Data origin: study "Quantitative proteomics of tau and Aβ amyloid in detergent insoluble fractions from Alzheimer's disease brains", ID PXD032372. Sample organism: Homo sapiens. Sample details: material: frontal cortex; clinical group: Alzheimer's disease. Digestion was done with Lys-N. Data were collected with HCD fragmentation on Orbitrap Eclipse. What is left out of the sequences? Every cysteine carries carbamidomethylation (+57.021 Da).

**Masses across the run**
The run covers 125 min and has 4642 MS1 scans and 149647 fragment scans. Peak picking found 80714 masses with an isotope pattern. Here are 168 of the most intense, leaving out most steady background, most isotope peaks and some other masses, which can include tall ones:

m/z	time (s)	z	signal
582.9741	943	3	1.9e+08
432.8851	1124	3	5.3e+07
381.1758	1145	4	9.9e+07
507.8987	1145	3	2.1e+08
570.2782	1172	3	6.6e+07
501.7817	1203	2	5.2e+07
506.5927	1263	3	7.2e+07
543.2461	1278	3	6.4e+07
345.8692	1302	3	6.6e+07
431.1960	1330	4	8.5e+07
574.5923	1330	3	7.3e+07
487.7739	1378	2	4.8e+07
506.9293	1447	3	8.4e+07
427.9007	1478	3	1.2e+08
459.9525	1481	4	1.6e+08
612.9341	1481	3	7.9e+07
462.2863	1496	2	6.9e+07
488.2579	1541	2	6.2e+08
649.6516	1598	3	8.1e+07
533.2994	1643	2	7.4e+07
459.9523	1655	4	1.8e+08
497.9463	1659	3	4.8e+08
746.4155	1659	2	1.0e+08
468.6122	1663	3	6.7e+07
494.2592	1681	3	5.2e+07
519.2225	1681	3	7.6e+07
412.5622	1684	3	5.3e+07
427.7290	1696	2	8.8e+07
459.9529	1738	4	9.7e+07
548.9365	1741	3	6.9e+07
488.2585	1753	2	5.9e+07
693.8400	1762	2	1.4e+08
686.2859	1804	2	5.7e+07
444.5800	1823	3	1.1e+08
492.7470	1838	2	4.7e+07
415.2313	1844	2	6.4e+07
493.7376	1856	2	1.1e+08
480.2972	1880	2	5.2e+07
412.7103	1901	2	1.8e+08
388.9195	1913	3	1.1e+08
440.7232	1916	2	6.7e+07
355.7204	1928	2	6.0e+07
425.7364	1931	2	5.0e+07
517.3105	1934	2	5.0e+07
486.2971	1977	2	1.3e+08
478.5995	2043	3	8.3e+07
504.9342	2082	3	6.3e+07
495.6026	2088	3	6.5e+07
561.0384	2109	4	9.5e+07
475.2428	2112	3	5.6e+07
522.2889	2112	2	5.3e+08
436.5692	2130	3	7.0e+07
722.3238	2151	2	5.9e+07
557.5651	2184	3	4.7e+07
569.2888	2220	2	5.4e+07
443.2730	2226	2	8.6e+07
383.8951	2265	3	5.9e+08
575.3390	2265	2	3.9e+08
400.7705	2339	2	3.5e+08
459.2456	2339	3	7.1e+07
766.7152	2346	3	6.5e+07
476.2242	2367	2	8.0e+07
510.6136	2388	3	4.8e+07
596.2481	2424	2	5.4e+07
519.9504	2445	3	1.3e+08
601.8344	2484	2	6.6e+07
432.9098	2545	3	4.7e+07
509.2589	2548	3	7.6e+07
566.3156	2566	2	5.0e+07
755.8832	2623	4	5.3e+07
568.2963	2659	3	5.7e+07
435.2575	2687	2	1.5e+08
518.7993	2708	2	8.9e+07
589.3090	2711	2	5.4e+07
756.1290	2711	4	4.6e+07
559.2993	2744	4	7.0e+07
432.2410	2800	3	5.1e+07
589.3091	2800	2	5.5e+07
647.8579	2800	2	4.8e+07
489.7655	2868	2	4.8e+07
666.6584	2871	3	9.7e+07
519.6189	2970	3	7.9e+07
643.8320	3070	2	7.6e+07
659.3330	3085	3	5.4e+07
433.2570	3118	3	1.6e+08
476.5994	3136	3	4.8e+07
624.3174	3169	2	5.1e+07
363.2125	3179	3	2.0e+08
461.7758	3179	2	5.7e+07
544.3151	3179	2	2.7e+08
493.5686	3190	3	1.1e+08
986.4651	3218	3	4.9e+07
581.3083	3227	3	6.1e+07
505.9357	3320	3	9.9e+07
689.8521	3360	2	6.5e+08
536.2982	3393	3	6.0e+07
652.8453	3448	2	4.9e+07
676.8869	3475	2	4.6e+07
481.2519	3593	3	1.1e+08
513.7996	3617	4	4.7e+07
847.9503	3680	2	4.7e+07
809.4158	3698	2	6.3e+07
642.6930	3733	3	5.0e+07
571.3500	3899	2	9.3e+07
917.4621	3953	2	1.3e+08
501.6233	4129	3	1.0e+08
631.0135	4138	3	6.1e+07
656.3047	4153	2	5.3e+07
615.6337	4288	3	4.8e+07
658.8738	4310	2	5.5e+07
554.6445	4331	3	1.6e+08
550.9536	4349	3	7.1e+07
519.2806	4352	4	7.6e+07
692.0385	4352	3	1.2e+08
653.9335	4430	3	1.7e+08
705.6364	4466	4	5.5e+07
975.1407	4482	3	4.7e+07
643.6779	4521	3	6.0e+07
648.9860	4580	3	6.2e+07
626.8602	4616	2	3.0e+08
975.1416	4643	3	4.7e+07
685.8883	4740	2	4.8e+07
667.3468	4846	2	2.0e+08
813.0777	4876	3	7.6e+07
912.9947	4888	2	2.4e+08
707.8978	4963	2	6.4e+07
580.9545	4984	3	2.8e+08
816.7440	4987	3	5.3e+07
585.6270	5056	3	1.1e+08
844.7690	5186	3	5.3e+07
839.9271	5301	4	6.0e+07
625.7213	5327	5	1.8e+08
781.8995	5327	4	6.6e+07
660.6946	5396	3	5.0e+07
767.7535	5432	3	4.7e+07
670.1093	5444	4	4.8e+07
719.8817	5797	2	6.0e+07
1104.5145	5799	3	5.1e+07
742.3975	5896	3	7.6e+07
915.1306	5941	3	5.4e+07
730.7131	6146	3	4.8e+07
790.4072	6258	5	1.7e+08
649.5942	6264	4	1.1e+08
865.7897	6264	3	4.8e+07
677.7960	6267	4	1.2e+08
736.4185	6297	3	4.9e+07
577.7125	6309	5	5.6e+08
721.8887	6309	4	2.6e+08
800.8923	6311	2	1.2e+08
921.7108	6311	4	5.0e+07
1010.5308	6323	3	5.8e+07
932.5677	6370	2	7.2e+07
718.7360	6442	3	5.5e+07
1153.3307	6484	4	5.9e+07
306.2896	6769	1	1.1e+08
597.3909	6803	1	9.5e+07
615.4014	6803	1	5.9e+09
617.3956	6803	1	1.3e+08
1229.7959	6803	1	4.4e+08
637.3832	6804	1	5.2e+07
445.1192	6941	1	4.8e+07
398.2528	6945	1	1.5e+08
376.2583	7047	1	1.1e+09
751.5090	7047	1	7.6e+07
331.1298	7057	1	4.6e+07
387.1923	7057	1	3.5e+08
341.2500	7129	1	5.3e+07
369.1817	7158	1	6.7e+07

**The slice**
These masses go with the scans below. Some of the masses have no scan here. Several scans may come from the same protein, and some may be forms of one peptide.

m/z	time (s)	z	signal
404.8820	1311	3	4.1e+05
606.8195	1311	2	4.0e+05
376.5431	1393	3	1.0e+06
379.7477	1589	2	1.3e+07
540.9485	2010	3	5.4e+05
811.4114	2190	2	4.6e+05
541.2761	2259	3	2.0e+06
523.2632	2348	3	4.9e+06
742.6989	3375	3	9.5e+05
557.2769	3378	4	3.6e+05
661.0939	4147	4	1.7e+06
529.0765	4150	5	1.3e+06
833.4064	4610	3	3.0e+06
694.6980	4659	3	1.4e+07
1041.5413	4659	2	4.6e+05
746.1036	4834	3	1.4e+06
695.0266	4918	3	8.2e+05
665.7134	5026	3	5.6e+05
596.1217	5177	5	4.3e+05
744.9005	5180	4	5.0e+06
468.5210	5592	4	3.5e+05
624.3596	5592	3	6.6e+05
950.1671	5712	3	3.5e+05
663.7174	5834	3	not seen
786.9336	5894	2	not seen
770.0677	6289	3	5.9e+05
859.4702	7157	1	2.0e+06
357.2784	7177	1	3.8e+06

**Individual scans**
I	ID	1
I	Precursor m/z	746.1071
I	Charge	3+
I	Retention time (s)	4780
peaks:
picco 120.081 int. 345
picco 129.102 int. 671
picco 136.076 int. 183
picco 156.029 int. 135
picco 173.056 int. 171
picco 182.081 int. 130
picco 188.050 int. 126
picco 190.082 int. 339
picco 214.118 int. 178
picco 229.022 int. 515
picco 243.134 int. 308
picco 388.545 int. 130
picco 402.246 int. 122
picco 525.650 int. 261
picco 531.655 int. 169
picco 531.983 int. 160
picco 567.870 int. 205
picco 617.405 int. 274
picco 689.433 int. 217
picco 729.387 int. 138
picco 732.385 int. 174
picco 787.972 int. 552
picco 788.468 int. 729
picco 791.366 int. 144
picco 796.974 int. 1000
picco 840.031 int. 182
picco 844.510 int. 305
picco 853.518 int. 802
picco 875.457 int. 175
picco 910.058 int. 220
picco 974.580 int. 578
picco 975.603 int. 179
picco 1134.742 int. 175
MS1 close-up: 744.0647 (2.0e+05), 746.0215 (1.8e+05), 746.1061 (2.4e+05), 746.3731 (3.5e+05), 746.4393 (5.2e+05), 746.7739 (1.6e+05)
Peptide: KIKDRLPLAVVGSNTIIEVNG
Reliability: good
From: Septin-7 (SEPTIN7, Q16181)
Annotated peaks: 190.082 y2 +NG; 1134.742 b10; 567.870 b10++; 617.405 b11++ +V; 689.433 b13++ +GS; 796.974 b15++ +NT; 853.518 b16++ +I; 910.058 b17++ +I; 974.580 b18++ +E; 173.056 y2-NH3; 787.972 b15-H2O++; 788.468 b15-NH3++; 844.510 b16-H2O++; 214.118 int(VN); 243.134 int(IE)

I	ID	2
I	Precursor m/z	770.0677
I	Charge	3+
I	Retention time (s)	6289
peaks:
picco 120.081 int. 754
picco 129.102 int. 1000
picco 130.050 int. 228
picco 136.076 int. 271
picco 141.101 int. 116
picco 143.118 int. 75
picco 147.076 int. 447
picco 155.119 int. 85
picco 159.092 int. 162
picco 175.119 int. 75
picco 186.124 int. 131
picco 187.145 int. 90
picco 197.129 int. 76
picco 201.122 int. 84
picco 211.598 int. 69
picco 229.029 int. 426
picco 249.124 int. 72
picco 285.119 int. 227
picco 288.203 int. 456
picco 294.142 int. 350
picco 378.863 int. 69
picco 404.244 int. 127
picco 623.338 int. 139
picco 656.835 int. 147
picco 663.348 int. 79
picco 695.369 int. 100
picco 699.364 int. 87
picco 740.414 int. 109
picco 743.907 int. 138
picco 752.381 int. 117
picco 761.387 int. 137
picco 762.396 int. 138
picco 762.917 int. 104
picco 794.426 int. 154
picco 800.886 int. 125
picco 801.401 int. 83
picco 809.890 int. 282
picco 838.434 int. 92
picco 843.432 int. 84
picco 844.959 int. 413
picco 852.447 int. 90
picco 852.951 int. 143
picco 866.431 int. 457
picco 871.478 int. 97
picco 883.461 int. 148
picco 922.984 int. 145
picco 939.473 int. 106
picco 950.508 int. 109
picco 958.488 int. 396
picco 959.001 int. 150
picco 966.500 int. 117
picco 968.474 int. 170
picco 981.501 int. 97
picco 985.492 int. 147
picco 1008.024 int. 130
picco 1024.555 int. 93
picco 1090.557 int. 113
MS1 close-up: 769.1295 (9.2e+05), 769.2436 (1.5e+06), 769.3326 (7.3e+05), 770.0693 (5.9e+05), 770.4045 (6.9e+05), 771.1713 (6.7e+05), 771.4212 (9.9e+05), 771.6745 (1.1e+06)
Peptide: KISSPTETERCIESLIAVFQ
Reliability: good
From: Protein S100-A11 (S100A11, P31949)
Annotated peaks: 147.076 y1 +Q; 294.142 y2 +F; 1090.557 y19++; 809.890 b14++; 866.431 b15++ +L; 922.984 b16++ +I; 958.488 b17++ +A; 1008.024 b18++ +V; 130.050 y1-NH3; 981.501 y17-H2O++; 800.886 b14-H2O++; 120.081 immonium F

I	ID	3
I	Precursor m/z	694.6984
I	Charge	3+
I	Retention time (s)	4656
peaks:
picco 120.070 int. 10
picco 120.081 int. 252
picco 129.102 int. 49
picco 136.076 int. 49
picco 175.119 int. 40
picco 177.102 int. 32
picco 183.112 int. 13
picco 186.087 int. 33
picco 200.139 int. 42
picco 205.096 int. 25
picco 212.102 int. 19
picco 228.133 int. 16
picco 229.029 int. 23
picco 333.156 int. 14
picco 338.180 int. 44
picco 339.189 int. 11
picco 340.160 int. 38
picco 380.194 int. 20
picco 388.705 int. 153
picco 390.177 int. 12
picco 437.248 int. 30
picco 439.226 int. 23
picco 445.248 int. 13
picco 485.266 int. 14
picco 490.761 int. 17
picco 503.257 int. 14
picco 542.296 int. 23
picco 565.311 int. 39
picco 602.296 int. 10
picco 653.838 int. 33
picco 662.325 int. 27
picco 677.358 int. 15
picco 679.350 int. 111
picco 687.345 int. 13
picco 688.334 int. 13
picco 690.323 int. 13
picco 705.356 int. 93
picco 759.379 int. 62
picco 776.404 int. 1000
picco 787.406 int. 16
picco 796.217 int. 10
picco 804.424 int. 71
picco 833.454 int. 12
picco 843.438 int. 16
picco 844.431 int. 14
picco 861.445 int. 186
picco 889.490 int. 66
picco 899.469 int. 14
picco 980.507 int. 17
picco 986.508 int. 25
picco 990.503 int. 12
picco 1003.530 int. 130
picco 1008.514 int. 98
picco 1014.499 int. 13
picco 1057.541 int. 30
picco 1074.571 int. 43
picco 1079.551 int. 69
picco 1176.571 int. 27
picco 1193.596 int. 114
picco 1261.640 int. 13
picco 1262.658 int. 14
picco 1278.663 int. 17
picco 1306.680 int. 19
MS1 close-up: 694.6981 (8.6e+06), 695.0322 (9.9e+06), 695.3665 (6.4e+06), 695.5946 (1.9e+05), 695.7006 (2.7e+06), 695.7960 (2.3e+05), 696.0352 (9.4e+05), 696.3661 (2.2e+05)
Peptide: KNLEGYVGFANLPNQVYR
Reliability: firm
From: Septin-7 (SEPTIN7, Q16181)
Annotated peaks: 175.119 y1 +R; 338.180 y2 +Y; 437.248 y3 +V; 565.311 y4 +Q; 679.350 y5 +N; 776.404 y6 +P; 388.705 y6++; 889.490 y7 +L; 445.248 y7++; 1003.530 y8 +N; 1074.571 y9 +A; 1278.663 y11 +GF; 485.266 b4; 542.296 b5 +G; 705.356 b6 +Y; 804.424 b7 +V; 861.445 b8 +G; 1008.514 b9 +F; 1079.551 b10 +A; 1193.596 b11 +N; 1306.680 b12 +L; 653.838 b12++; 662.325 y5-NH3; 380.194 y6-NH3++; 986.508 y8-NH3; 1057.541 y9-NH3; 1261.640 y11-NH3; 687.345 b6-H2O; 688.334 b6-NH3; 787.406 b7-NH3; 843.438 b8-H2O; 990.503 b9-H2O; 1176.571 b11-NH3; 677.358 a6; 833.454 a8; 177.102 int(GF-CO); 186.087 int(AN); 200.139 int(NL-CO); 205.096 int(GF); 212.102 int(PN); 228.133 int(NL); 333.156 int(FAN); 340.160 int(PNQ); 390.177 int(GFAN); 602.296 int(PNQVY); 120.081 immonium F; 136.076 immonium Y

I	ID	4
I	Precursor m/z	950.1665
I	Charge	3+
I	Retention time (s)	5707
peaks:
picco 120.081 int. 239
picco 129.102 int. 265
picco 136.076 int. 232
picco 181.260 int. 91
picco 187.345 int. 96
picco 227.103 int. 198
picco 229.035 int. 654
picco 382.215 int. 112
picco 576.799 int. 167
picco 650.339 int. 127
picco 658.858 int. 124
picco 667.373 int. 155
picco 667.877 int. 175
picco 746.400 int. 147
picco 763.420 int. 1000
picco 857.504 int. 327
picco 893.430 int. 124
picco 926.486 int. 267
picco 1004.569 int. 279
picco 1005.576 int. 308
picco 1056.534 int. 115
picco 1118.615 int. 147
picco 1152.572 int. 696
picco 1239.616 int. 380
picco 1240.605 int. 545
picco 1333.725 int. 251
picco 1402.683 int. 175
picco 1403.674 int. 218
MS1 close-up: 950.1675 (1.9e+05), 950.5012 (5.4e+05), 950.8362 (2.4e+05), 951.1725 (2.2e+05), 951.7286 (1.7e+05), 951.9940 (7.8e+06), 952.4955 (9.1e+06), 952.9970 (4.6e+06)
Peptide: KSTLINSLFLTDLYSPEYPGPSHRI
Reliability: good
From: Septin-7 (SEPTIN7, Q16181)
Annotated peaks: 763.420 y7; 382.215 y7++; 926.486 y8 +Y; 1152.572 y10 +PE; 576.799 y10++; 1239.616 y11 +S; 1402.683 y12 +Y; 857.504 b8; 1004.569 b9 +F; 1333.725 b12 +LTD; 667.373 b12++; 746.400 y7-NH3; 658.858 b12-NH3++; 227.103 int(PE); 120.081 immonium F; 136.076 immonium Y; 667.877 b12++ 13C; 1005.576 b9 13C; 1403.674 y12 13C

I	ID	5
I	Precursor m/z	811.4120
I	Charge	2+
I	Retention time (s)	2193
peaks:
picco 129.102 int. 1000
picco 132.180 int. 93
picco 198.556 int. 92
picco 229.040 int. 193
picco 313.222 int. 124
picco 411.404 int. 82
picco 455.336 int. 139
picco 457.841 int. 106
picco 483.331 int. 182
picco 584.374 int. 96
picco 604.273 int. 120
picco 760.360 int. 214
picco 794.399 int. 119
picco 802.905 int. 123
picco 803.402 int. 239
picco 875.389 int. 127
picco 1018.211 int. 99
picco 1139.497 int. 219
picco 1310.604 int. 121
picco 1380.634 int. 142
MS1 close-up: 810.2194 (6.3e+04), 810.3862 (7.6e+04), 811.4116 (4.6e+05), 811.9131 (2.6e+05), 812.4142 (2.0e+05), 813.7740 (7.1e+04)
Peptide: KLAAVTYN[Deamidated]GVDNNKN
Reliability: good
From: Septin-7 (SEPTIN7, Q16181)
Annotated peaks: 604.273 y5; 760.360 y7 +GV; 875.389 y8 +N[Deamidated]; 1139.497 y10 +TY; 1380.634 y13 +AAV; 313.222 b3 +KLA; 483.331 b5 +AV; 584.374 b6 +T; 455.336 a5; 802.905 precursor-NH3++

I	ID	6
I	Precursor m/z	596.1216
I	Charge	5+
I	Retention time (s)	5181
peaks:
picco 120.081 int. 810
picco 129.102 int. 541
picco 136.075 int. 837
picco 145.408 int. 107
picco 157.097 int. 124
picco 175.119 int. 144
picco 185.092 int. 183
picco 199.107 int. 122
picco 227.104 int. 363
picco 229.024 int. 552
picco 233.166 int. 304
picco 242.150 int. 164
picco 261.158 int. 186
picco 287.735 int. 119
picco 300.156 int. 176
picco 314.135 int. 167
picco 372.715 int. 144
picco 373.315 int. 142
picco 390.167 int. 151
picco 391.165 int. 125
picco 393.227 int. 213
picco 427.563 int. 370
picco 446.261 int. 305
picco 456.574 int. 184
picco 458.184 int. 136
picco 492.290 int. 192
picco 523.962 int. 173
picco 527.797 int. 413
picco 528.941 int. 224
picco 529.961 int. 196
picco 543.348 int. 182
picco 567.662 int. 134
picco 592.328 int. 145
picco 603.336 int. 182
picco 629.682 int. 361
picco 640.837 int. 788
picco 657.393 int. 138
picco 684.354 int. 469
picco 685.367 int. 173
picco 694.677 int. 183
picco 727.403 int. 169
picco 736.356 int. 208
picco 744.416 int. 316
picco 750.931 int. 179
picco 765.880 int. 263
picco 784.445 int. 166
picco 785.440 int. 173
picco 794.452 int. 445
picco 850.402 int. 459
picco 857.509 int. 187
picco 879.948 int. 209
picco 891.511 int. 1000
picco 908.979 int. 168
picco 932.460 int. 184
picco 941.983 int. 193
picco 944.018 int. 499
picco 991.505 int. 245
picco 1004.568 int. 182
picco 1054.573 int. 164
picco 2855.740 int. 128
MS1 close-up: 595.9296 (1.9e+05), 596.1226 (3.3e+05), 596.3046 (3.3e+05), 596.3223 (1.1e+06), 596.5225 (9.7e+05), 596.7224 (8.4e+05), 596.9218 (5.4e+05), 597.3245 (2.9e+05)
Against scan 4, this peptide measures about 128.09 Da heavier. Recurring here: scan 4's b8 and b9. Shifted by that mass, divided by the ion's charge: that scan's y7 to 891.511 (y8 here), y7++ to 446.261 (y8++ here), y8 to 1054.573 (y9 here), y10++ to 640.837 (y11++ here).
Peptide: KSTLINSLFLTDLYSPEYPGPSHRIK
Reliability: good
From: Septin-7 (SEPTIN7, Q16181)
Annotated peaks: 794.452 y7; 891.511 y8 +P; 446.261 y8++; 1054.573 y9 +Y; 527.797 y9++; 640.837 y11++ +PE; 427.563 y11+++; 684.354 y12++ +S; 456.574 y12+++; 765.880 y13++ +Y; 879.948 y15++ +DL; 543.348 b5; 657.393 b6 +N; 744.416 b7 +S; 372.715 b7++; 857.509 b8 +L; 1004.568 b9 +F; 129.102 y1-H2O; 199.107 b2-NH3; 300.156 b3-NH3; 727.403 b7-NH3; 157.097 int(SP-CO); 185.092 int(SP); 227.104 int(PE); 233.166 int(LF-CO); 261.158 int(LF); 314.135 int(SPE); 390.167 int(PEY); 120.081 immonium F; 136.075 immonium Y

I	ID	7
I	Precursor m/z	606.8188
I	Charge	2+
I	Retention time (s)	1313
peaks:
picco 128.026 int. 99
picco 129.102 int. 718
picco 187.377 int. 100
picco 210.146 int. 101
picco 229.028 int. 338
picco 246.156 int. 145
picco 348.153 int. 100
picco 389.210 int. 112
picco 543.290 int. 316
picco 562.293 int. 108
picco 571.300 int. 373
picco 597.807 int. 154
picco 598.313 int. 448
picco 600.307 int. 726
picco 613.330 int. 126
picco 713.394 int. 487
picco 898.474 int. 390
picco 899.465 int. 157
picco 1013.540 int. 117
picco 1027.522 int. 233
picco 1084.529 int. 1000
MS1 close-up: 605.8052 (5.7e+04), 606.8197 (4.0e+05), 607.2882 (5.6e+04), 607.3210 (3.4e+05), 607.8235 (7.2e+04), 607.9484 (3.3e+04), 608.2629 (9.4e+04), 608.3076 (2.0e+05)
Peptide: KGEGQLGPAERA
Reliability: firm
From: Elongation factor 2 (EEF2, P13639)
Annotated peaks: 246.156 y2 +RA; 543.290 y5 +PAE; 600.307 y6 +G; 713.394 y7 +L; 898.474 y9 +GQ; 1027.522 y10 +E; 1084.529 y11 +G; 613.330 b6; 562.293 b11++; 597.807 precursor-H2O++; 598.313 precursor-NH3++

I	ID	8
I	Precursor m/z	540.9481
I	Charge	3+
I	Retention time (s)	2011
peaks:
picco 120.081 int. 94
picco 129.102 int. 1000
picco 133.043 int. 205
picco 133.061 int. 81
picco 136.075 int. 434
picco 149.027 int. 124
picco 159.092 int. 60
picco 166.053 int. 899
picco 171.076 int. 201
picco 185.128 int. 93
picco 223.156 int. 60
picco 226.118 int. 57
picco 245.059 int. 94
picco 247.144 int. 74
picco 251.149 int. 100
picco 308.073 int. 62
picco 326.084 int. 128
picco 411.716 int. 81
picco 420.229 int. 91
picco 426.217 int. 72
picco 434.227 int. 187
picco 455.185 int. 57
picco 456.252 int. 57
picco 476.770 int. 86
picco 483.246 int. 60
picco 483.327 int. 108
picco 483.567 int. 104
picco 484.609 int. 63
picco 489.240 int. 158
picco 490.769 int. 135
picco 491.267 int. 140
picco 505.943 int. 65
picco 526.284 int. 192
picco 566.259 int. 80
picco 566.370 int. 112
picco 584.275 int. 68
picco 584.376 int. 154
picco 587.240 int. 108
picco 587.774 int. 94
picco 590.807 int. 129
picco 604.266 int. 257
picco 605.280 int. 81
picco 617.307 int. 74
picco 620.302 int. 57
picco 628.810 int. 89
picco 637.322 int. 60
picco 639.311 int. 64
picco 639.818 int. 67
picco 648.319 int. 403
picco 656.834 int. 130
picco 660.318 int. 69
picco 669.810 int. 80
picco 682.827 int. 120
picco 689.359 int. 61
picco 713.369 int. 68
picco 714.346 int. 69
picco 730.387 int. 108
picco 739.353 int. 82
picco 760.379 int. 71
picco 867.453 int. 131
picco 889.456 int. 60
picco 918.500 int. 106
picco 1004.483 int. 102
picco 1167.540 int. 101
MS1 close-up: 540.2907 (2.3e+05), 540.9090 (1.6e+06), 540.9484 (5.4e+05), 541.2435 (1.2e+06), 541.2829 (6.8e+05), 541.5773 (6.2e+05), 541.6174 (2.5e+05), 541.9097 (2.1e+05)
Compared with scan 5, the neutral mass is about 0.99 Da lighter. Shared peaks include scan 5's b5, b6 and y5.
Peptide: KLAAVTYNGVDNNKN
Reliability: good
From: Septin-7 (SEPTIN7, Q16181)
Annotated peaks: 133.061 y1 +N; 489.240 y4 +NNK; 604.266 y5 +D; 483.327 b5; 584.376 b6 +T; 918.500 b9 +YNG; 587.240 y5-NH3; 566.370 b6-H2O; 136.075 immonium Y

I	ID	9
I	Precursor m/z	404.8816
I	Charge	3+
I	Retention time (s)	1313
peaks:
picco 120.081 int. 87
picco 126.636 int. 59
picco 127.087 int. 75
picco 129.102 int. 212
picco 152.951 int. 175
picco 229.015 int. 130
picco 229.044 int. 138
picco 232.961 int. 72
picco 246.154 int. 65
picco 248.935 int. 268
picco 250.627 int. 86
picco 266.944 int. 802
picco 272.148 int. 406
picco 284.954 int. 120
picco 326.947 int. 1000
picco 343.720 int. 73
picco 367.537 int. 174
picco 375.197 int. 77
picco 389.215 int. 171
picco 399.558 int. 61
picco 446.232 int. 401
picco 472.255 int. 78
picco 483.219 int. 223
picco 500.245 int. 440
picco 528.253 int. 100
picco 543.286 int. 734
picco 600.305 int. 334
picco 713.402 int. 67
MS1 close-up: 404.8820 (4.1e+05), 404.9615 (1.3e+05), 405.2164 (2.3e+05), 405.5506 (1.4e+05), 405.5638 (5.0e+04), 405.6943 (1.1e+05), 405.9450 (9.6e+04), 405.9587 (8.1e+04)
The same neutral mass as scan 7, at another charge and at about the same time. Shared peaks include that scan's y2, y5, y6 and y7.
Peptide: KGEGQLGPAERA
Reliability: firm
From: Elongation factor 2 (EEF2, P13639)
Annotated peaks: 246.154 y2 +RA; 375.197 y3 +E; 446.232 y4 +A; 543.286 y5 +P; 272.148 y5++; 600.305 y6 +G; 713.402 y7 +L; 500.245 b5; 250.627 b5++; 483.219 b5-NH3

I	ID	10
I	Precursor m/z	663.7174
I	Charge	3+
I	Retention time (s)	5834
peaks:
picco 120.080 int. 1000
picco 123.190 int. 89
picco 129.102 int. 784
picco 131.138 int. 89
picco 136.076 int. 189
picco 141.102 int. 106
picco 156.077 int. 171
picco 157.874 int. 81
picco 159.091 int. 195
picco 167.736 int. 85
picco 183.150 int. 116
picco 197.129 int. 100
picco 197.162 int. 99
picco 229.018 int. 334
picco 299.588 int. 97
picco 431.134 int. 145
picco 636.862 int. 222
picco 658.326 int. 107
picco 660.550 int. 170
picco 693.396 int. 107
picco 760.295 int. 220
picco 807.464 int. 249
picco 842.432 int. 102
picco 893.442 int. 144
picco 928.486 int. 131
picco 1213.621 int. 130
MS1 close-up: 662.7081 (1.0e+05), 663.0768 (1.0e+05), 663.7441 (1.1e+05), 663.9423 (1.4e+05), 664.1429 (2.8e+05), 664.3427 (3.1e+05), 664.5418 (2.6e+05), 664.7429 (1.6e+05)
Peptide: KKLPRTFCQLILDPIF
Reliability: good
From: Elongation factor 2 (EEF2, P13639)
Annotated peaks: 129.102 b2++ +KK; 636.862 b10++; 693.396 b11++ +I; 807.464 b13++ +LD; 120.080 immonium F

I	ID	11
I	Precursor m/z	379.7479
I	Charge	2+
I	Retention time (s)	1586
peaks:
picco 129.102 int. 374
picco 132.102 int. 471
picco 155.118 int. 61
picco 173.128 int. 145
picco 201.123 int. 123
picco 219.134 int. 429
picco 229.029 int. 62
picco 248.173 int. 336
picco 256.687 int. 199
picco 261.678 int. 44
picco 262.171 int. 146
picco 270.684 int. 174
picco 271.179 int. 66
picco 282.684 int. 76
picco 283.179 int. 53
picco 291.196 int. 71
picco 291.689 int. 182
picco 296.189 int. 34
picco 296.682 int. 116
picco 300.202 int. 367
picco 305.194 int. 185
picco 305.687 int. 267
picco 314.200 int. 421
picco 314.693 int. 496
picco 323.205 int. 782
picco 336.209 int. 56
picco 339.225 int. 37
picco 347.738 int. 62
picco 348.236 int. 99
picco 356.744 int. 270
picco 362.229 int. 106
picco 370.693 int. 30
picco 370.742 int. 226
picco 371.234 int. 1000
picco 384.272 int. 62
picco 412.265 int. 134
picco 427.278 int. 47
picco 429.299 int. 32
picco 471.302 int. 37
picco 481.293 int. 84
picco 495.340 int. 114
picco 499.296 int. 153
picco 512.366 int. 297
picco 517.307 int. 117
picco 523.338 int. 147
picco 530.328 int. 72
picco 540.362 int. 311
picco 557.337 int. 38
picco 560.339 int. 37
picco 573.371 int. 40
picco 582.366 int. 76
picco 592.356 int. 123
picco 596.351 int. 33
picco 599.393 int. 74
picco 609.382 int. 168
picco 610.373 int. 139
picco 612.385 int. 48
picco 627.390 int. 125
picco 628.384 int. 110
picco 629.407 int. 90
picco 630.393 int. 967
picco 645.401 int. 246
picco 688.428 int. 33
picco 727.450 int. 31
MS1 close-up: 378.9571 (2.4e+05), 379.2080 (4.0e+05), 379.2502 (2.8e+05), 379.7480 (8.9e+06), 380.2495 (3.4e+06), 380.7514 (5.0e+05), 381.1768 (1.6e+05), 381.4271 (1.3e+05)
Peptide: KGKGKQI
Reliability: speculative
Other contenders: KNKGAKL [speculative]; KLAARSL [speculative]
The evidence is split between these peptides.
Annotated peaks, taking the likeliest candidate: 132.102 y1 +I; 573.371 y5; 630.393 y6 +G; 627.390 b6; 314.200 b6++; 609.382 b6-H2O; 305.194 b6-H2O++; 305.687 b6-NH3++; 599.393 a6; 370.742 precursor-H2O++

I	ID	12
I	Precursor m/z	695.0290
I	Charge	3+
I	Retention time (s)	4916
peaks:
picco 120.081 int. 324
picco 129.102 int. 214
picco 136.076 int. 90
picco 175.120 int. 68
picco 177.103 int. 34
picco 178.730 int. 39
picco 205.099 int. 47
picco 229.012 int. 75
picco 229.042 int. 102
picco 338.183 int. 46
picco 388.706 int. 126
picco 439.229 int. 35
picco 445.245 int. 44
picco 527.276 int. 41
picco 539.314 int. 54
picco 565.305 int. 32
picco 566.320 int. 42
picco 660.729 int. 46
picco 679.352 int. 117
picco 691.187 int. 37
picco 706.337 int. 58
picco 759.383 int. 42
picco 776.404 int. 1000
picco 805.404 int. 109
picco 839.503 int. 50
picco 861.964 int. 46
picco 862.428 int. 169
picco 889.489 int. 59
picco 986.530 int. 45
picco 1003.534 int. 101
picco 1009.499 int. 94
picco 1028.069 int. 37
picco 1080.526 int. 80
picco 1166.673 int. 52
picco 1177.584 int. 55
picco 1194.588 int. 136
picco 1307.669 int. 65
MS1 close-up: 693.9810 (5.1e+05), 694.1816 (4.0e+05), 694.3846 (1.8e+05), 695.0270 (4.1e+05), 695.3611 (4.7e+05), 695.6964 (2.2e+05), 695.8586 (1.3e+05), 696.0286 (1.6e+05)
Against scan 3, the neutral mass is about 0.99 Da heavier. Shared peaks include scan 3's y2, y4, y5, y6, y6++, y7, y7++ and y8. Shifted by that mass: scan 3's b6 to 706.337, b7 to 805.404, b8 to 862.428, b9 to 1009.499, b10 to 1080.526.
Peptide: KN[Deamidated]LEGYVGFANLPNQVYR
Reliability: good
From: Septin-7 (SEPTIN7, Q16181)
Annotated peaks: 175.120 y1 +R; 338.183 y2 +Y; 565.305 y4 +QV; 679.352 y5 +N; 776.404 y6 +P; 388.706 y6++; 889.489 y7 +L; 445.245 y7++; 1003.534 y8 +N; 706.337 b6; 805.404 b7 +V; 862.428 b8 +G; 1009.499 b9 +F; 1080.526 b10 +A; 1194.588 b11 +N; 1307.669 b12 +L; 759.383 y6-NH3; 177.103 int(GF-CO); 205.099 int(GF); 439.229 int(NLPN); 120.081 immonium F; 136.076 immonium Y

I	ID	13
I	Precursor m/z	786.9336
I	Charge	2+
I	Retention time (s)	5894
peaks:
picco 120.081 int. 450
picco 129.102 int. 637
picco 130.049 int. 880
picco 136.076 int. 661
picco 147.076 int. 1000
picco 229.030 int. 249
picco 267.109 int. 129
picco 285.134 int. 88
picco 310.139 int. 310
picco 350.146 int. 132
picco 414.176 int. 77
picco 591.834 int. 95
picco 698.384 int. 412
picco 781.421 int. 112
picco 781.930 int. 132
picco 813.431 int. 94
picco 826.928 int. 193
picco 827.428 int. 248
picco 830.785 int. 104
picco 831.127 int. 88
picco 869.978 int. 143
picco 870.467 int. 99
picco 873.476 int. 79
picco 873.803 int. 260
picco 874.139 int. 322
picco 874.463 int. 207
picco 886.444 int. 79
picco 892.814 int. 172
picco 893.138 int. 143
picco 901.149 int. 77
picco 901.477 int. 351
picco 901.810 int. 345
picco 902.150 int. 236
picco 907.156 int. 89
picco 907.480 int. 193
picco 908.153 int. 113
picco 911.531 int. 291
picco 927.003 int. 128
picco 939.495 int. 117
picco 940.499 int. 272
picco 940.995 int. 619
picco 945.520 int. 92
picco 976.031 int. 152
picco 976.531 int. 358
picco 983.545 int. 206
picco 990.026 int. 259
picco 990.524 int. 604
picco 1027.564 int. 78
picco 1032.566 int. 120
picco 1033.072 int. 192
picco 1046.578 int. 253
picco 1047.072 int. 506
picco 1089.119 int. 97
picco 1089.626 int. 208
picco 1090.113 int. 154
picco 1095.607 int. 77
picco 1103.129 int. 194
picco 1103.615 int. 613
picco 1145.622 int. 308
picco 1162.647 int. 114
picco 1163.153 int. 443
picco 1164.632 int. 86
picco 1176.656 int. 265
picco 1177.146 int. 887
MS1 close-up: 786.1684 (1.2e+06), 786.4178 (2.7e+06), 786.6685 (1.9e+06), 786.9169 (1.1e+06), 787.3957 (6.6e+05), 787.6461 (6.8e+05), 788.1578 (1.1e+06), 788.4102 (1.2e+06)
Peptide: KEGIPALDNFLDKL
Reliability: tentative
From: Elongation factor 2 (EEF2, P13639), if the peptide is right
Annotated peaks: 1145.622 y10; 120.081 immonium F

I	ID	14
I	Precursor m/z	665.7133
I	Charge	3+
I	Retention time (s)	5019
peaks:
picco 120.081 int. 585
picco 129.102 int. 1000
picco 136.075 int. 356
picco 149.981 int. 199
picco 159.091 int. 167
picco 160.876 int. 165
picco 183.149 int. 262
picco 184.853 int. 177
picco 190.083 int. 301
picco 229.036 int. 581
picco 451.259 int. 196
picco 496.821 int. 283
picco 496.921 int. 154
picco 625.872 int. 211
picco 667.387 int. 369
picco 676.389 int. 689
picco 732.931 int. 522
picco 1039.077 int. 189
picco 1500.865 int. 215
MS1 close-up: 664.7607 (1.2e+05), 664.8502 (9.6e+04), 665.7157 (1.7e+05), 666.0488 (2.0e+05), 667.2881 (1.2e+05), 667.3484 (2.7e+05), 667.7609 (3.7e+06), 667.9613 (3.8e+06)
Compared with scan 1, the neutral mass is about 241.18 Da lighter. Shared peaks include scan 1's y2. Shifted by that mass, divided by the ion's charge: that scan's b11++ to 496.821 (b9++ here), b15++ to 676.389 (b13++ here), b16++ to 732.931 (b14++ here).
Peptide: KDRLPLAVVGSNTIIEVNG
Reliability: good
From: Septin-7 (SEPTIN7, Q16181)
Annotated peaks: 190.083 y2 +NG; 496.821 b9++; 625.872 b12++ +GSN; 676.389 b13++ +T; 732.931 b14++ +I; 667.387 b13-H2O++

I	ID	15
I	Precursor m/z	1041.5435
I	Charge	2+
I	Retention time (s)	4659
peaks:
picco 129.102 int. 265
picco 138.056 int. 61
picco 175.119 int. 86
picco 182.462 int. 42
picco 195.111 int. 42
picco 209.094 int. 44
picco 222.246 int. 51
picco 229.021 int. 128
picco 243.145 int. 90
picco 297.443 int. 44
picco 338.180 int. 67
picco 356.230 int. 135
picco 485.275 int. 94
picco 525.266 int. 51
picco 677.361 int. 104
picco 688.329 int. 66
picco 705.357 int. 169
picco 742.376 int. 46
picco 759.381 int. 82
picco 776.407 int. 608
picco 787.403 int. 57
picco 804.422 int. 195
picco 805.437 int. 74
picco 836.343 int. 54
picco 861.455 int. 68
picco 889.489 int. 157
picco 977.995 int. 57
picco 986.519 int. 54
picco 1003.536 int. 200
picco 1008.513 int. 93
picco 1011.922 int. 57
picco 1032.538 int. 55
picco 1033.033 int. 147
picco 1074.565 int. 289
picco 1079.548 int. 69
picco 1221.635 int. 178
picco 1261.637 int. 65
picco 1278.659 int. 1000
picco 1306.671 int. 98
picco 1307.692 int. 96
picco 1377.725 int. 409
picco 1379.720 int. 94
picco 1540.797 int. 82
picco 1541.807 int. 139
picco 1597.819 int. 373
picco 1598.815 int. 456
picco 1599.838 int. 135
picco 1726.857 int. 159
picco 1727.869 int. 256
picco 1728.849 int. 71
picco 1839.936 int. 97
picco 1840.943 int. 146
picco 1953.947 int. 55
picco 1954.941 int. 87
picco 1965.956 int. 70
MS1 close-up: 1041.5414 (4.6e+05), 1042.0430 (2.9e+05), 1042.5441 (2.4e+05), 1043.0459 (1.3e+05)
The same neutral mass as scan 3, at another charge and at about the same time. Shared peaks include that scan's b12, y1, y2, y6, y7, y8, y9 and y11.
Peptide: KNLEGYVGFANLPNQVYR
Reliability: firm
From: Septin-7 (SEPTIN7, Q16181)
Annotated peaks: 175.119 y1 +R; 338.180 y2 +Y; 776.407 y6; 889.489 y7 +L; 1003.536 y8 +N; 1074.565 y9 +A; 1221.635 y10 +F; 1278.659 y11 +G; 1377.725 y12 +V; 1540.797 y13 +Y; 1597.819 y14 +G; 1726.857 y15 +E; 1839.936 y16 +L; 1953.947 y17 +N; 243.145 b2 +KN; 356.230 b3 +L; 485.275 b4 +E; 705.357 b6 +GY; 804.422 b7 +V; 861.455 b8 +G; 1008.513 b9 +F; 1079.548 b10 +A; 1306.671 b12 +NL; 759.381 b14++ +PN; 986.519 y8-NH3; 1261.637 y11-NH3; 525.266 b5-NH3; 688.329 b6-NH3; 787.403 b7-NH3; 1727.869 b16-NH3; 677.361 a6; 1032.538 precursor-H2O++; 1033.033 precursor-NH3++; 1541.807 y13 13C; 1598.815 y14 13C; 1840.943 y16 13C; 1954.941 y17 13C

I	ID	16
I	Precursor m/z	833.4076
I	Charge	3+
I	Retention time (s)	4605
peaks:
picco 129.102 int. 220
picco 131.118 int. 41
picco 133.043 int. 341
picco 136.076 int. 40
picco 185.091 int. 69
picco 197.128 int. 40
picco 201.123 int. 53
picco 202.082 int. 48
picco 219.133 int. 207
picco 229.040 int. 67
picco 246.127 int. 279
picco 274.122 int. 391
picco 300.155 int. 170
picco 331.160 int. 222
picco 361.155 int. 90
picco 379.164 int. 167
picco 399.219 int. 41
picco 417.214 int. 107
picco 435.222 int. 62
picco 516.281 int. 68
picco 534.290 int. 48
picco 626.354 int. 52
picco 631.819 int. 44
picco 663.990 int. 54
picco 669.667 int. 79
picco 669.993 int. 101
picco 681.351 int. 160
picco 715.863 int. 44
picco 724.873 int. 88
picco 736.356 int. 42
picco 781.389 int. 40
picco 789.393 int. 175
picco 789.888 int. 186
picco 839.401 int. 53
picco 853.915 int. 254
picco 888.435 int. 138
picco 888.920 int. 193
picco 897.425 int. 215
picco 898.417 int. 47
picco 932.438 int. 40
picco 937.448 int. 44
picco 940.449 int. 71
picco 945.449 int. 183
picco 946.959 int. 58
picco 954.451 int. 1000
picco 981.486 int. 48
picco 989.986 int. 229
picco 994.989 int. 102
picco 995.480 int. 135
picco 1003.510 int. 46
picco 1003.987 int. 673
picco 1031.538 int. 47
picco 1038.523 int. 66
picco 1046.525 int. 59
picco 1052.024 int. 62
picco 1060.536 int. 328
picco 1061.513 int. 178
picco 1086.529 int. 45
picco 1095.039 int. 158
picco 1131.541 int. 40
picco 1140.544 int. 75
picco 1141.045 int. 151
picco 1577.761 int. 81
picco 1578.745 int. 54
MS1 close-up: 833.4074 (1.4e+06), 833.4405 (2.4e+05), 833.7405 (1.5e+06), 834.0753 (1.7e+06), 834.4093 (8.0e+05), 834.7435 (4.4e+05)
Peptide: KSDPVVSYRETVSEESNVLCLS
Reliability: firm
From: Elongation factor 2 (EEF2, P13639)
Annotated peaks: 219.133 y2 +LS; 379.164 y3 +C; 331.160 b3 +KSD; 626.354 b6 +PVV; 631.819 b11++; 681.351 b12++ +V; 724.873 b13++ +S; 1577.761 b14 +E; 789.393 b14++; 853.915 b15++ +E; 897.425 b16++ +S; 954.451 b17++ +N; 1003.987 b18++ +V; 1060.536 b19++ +L; 1140.544 b20++ +C; 201.123 y2-H2O; 361.155 y3-H2O; 715.863 b13-H2O++; 888.435 b16-H2O++; 888.920 b16-NH3++; 945.449 b17-H2O++; 994.989 b18-H2O++; 995.480 b18-NH3++; 1052.024 b19-NH3++; 1131.541 b20-H2O++; 197.128 int(PV); 202.082 int(SN); 246.127 int(LC-CO); 274.122 int(LC); 133.043 immonium C(cam); 136.076 immonium Y; 789.888 b14++ 13C; 1141.045 b20++ 13C

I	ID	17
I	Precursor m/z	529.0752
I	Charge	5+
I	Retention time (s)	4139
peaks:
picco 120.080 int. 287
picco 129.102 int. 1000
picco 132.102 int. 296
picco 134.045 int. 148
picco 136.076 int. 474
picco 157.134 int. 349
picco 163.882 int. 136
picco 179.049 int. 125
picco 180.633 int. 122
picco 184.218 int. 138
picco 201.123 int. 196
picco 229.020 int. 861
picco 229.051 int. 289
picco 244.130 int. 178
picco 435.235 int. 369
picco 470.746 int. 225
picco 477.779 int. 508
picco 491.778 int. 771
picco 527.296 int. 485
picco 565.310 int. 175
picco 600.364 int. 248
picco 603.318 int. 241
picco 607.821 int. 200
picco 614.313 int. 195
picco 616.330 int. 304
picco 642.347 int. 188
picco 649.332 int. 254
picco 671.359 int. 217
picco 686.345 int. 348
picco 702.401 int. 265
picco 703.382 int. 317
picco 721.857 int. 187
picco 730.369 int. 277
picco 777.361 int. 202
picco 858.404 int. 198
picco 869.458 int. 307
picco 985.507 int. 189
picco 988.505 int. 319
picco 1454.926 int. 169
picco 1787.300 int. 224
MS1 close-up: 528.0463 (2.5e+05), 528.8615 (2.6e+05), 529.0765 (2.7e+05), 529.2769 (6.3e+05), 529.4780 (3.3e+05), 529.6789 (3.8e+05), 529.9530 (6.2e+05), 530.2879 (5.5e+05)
Peptide: KARPFPDGLAEDIDKGEVSARQEL
Reliability: good
From: Elongation factor 2 (EEF2, P13639)
Annotated peaks: 132.102 y1 +L; 703.382 y6; 988.505 y9 +GEV; 730.369 y13++; 600.364 b5; 869.458 b8 +PDG; 435.235 b8++; 491.778 b9++ +L; 527.296 b10++ +A; 649.332 b12++ +ED; 686.345 y6-NH3; 721.857 y13-NH3++; 120.080 immonium F

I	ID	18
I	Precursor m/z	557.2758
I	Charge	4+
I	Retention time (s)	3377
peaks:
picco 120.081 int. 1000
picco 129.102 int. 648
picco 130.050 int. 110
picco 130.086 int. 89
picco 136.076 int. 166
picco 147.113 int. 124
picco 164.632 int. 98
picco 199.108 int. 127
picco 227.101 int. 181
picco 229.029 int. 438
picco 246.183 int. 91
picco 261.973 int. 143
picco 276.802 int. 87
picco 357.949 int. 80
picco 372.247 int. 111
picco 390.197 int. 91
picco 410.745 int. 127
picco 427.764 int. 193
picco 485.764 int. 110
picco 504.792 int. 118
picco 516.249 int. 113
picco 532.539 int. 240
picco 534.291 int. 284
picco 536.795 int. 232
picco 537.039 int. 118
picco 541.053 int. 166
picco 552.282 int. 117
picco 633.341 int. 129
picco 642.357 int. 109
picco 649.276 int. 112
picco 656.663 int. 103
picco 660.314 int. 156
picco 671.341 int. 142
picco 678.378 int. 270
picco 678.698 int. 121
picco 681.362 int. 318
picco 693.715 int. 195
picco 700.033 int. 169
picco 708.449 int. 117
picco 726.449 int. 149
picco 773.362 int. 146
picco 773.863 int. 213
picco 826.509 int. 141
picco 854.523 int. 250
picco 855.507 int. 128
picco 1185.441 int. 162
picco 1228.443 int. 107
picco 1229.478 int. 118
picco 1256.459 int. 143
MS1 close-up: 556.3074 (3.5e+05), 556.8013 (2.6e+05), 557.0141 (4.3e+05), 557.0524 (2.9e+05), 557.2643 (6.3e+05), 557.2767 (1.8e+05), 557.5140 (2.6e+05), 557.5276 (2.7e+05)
Peptide: KIYEFPETDDEEENKLVK
Reliability: good
From: Septin-7 (SEPTIN7, Q16181)
Annotated peaks: 147.113 y1 +K; 246.183 y2 +V; 552.282 y9++; 660.314 y11++ +TD; 773.362 y13++ +PE; 534.291 b4; 681.362 b5 +F; 129.102 y1-H2O; 130.086 y1-NH3; 485.764 y8-H2O++; 120.081 immonium F; 136.076 immonium Y; 773.863 y13++ 13C

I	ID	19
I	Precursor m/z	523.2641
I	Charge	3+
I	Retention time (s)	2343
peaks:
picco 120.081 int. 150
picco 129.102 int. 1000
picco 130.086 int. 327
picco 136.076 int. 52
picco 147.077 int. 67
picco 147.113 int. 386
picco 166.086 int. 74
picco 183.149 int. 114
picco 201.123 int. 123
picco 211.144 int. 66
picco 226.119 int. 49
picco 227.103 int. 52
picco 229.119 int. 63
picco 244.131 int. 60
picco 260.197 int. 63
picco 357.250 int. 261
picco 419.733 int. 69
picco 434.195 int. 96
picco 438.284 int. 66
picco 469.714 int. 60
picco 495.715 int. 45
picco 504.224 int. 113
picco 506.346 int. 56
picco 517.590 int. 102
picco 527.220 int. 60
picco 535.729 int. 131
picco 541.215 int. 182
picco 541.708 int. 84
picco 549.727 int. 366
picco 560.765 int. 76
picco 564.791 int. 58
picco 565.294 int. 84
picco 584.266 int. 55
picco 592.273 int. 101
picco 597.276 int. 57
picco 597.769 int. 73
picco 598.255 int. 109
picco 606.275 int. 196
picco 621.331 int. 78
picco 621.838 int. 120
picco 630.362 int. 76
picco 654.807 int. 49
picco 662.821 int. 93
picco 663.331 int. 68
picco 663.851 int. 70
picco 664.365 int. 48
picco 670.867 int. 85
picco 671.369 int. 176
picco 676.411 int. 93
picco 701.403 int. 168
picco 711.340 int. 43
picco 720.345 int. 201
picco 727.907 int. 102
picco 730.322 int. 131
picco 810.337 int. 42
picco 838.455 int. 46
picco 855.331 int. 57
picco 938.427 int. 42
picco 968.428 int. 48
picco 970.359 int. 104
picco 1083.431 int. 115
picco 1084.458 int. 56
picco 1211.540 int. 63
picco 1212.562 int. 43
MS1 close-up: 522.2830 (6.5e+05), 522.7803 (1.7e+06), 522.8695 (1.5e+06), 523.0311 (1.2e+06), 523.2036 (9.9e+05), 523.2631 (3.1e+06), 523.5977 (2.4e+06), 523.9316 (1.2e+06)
Peptide: KDLEEDHACIPIK
Reliability: firm
From: Elongation factor 2 (EEF2, P13639)
Annotated peaks: 147.113 y1 +K; 260.197 y2 +I; 357.250 y3 +P; 630.362 y5 +CI; 701.403 y6 +A; 838.455 y7 +H; 419.733 y7++; 662.821 y11++; 720.345 y12++ +D; 244.131 b2 +KD; 730.322 b6; 434.195 b7++ +H; 938.427 b8 +A; 469.714 b8++; 549.727 b9++ +C; 1211.540 b10 +I; 606.275 b10++; 654.807 b11++ +P; 711.340 b12++ +I; 129.102 y1-H2O; 130.086 y1-NH3; 226.119 b2-H2O; 227.103 b2-NH3; 597.276 b5-H2O; 541.215 b9-NH3++; 597.769 b10-NH3++; 517.590 precursor-NH3+++; 183.149 int(IP-CO); 201.123 int(DL-CO); 211.144 int(IP); 229.119 int(DL)

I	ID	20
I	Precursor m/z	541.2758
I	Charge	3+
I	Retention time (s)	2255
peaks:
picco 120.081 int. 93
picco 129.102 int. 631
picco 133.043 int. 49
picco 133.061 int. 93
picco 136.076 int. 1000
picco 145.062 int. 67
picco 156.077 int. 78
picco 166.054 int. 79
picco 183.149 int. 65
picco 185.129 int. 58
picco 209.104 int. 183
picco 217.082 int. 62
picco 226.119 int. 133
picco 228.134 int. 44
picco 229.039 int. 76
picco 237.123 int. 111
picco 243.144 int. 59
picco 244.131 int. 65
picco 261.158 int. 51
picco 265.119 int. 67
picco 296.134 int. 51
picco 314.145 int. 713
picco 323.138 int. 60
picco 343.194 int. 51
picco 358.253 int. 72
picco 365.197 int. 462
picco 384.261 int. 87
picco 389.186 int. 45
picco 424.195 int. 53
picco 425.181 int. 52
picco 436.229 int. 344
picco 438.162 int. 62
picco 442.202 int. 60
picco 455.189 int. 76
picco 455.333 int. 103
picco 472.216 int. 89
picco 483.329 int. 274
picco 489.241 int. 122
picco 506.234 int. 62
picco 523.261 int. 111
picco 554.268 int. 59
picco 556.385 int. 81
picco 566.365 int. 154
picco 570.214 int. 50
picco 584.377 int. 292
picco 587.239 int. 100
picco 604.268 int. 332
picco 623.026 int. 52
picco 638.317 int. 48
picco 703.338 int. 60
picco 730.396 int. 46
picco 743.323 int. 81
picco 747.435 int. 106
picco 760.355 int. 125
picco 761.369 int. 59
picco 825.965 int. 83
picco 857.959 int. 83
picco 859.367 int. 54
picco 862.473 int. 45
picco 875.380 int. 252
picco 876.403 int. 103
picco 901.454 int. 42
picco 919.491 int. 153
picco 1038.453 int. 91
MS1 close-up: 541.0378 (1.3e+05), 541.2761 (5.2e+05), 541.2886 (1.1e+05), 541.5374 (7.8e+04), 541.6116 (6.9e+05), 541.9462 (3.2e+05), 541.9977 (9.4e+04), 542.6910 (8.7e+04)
Same neutral mass as scan 5, at another charge. Shared peaks include that scan's b5, b6, y5, y7 and y8.
Peptide: KLAAVTYN[Deamidated]GVDNNKN
Reliability: firm
From: Septin-7 (SEPTIN7, Q16181)
Annotated peaks: 133.061 y1 +N; 261.158 y2 +K; 489.241 y4 +NN; 604.268 y5 +D; 703.338 y6 +V; 760.355 y7 +G; 875.380 y8 +N[Deamidated]; 1038.453 y9 +Y; 384.261 b4; 483.329 b5 +V; 584.377 b6 +T; 747.435 b7 +Y; 862.473 b8 +N[Deamidated]; 919.491 b9 +G; 243.144 y2-H2O; 244.131 y2-NH3; 472.216 y4-NH3; 587.239 y5-NH3; 743.323 y7-NH3; 566.365 b6-H2O; 455.333 a5; 556.385 a6; 185.129 int(LA); 237.123 int(TY-CO); 265.119 int(TY); 136.076 immonium Y

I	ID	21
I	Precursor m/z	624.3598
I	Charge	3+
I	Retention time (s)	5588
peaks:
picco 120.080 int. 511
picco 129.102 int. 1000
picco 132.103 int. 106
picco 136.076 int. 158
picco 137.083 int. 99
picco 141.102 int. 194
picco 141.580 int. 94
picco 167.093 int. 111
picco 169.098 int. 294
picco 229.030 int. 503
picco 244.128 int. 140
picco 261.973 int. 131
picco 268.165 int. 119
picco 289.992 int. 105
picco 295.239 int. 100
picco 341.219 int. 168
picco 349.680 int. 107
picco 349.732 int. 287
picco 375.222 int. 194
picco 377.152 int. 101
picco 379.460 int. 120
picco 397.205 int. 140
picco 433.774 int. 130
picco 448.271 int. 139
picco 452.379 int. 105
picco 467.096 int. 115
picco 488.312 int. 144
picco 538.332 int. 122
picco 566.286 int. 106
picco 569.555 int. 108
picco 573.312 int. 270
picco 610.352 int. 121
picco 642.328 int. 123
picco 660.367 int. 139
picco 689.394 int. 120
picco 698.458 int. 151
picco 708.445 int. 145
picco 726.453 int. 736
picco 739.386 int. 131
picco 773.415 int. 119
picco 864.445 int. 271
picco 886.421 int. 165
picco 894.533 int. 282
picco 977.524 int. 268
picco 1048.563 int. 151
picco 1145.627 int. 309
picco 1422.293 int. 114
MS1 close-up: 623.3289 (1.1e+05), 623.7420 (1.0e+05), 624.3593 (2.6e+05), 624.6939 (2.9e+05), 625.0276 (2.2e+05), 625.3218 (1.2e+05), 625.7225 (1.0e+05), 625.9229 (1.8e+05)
Peptide: KGLKEGIPALDNFLDKL
Reliability: good
From: Elongation factor 2 (EEF2, P13639)
Annotated peaks: 132.103 y1 +L; 375.222 y3 +DK; 488.312 y4 +L; 864.445 y7 +DNF; 977.524 y8 +L; 1048.563 y9 +A; 1145.627 y10 +P; 573.312 y10++; 726.453 b7; 894.533 b9 +PA; 169.098 b2-NH3; 141.102 b3-H2O++; 538.332 b5-H2O; 708.445 b7-H2O; 698.458 a7; 244.128 int(DK); 268.165 int(GIP); 397.205 int(EGIP); 120.080 immonium F

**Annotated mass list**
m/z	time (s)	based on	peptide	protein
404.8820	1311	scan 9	KGEGQLGPAERA	EEF2
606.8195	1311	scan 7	KGEGQLGPAERA	EEF2
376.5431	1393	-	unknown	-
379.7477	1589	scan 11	KGKGKQI (only a guess)	-
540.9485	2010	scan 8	KLAAVTYNGVDNNKN	SEPTIN7
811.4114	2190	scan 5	KLAAVTYN[Deamidated]GVDNNKN	SEPTIN7
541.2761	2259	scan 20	KLAAVTYN[Deamidated]GVDNNKN	SEPTIN7
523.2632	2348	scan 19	KDLEEDHACIPIK	EEF2
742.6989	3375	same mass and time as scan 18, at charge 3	KIYEFPETDDEEENKLVK	SEPTIN7
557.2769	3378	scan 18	KIYEFPETDDEEENKLVK	SEPTIN7
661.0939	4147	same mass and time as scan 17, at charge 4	KARPFPDGLAEDIDKGEVSARQEL	EEF2
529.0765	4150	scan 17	KARPFPDGLAEDIDKGEVSARQEL	EEF2
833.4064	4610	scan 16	KSDPVVSYRETVSEESNVLCLS	EEF2
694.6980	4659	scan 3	KNLEGYVGFANLPNQVYR	SEPTIN7
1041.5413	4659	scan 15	KNLEGYVGFANLPNQVYR	SEPTIN7
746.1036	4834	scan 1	KIKDRLPLAVVGSNTIIEVNG	SEPTIN7
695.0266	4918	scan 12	KN[Deamidated]LEGYVGFANLPNQVYR	SEPTIN7
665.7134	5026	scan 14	KDRLPLAVVGSNTIIEVNG	SEPTIN7
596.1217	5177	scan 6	KSTLINSLFLTDLYSPEYPGPSHRIK	SEPTIN7
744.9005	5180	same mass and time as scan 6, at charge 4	KSTLINSLFLTDLYSPEYPGPSHRIK	SEPTIN7
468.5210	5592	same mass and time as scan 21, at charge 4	KGLKEGIPALDNFLDKL	EEF2
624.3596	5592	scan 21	KGLKEGIPALDNFLDKL	EEF2
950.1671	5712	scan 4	KSTLINSLFLTDLYSPEYPGPSHRI	SEPTIN7
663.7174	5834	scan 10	KKLPRTFCQLILDPIF	EEF2
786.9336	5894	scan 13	KEGIPALDNFLDKL (uncertain)	EEF2, if the peptide is right
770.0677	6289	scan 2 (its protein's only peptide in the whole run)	KISSPTETERCIESLIAVFQ	S100A11 (rests on one peptide)
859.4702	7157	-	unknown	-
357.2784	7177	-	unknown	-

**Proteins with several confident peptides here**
- Scans 1, 3, 4, 5, 6, 8, 12, 14, 15, 18 and 20: 7 peptides of Septin-7 (SEPTIN7, Q16181). These scans cover residues 25-42, 63-88, 221-259 and 313-327 of its 437 residues.
- Scans 7, 9, 10, 16, 17, 19 and 21: 6 peptides of Elongation factor 2 (EEF2, P13639). These scans cover residues 239-250, 283-298, 559-593, 605-628 and 842-858 of its 858 residues. Scan 13 may belong here too.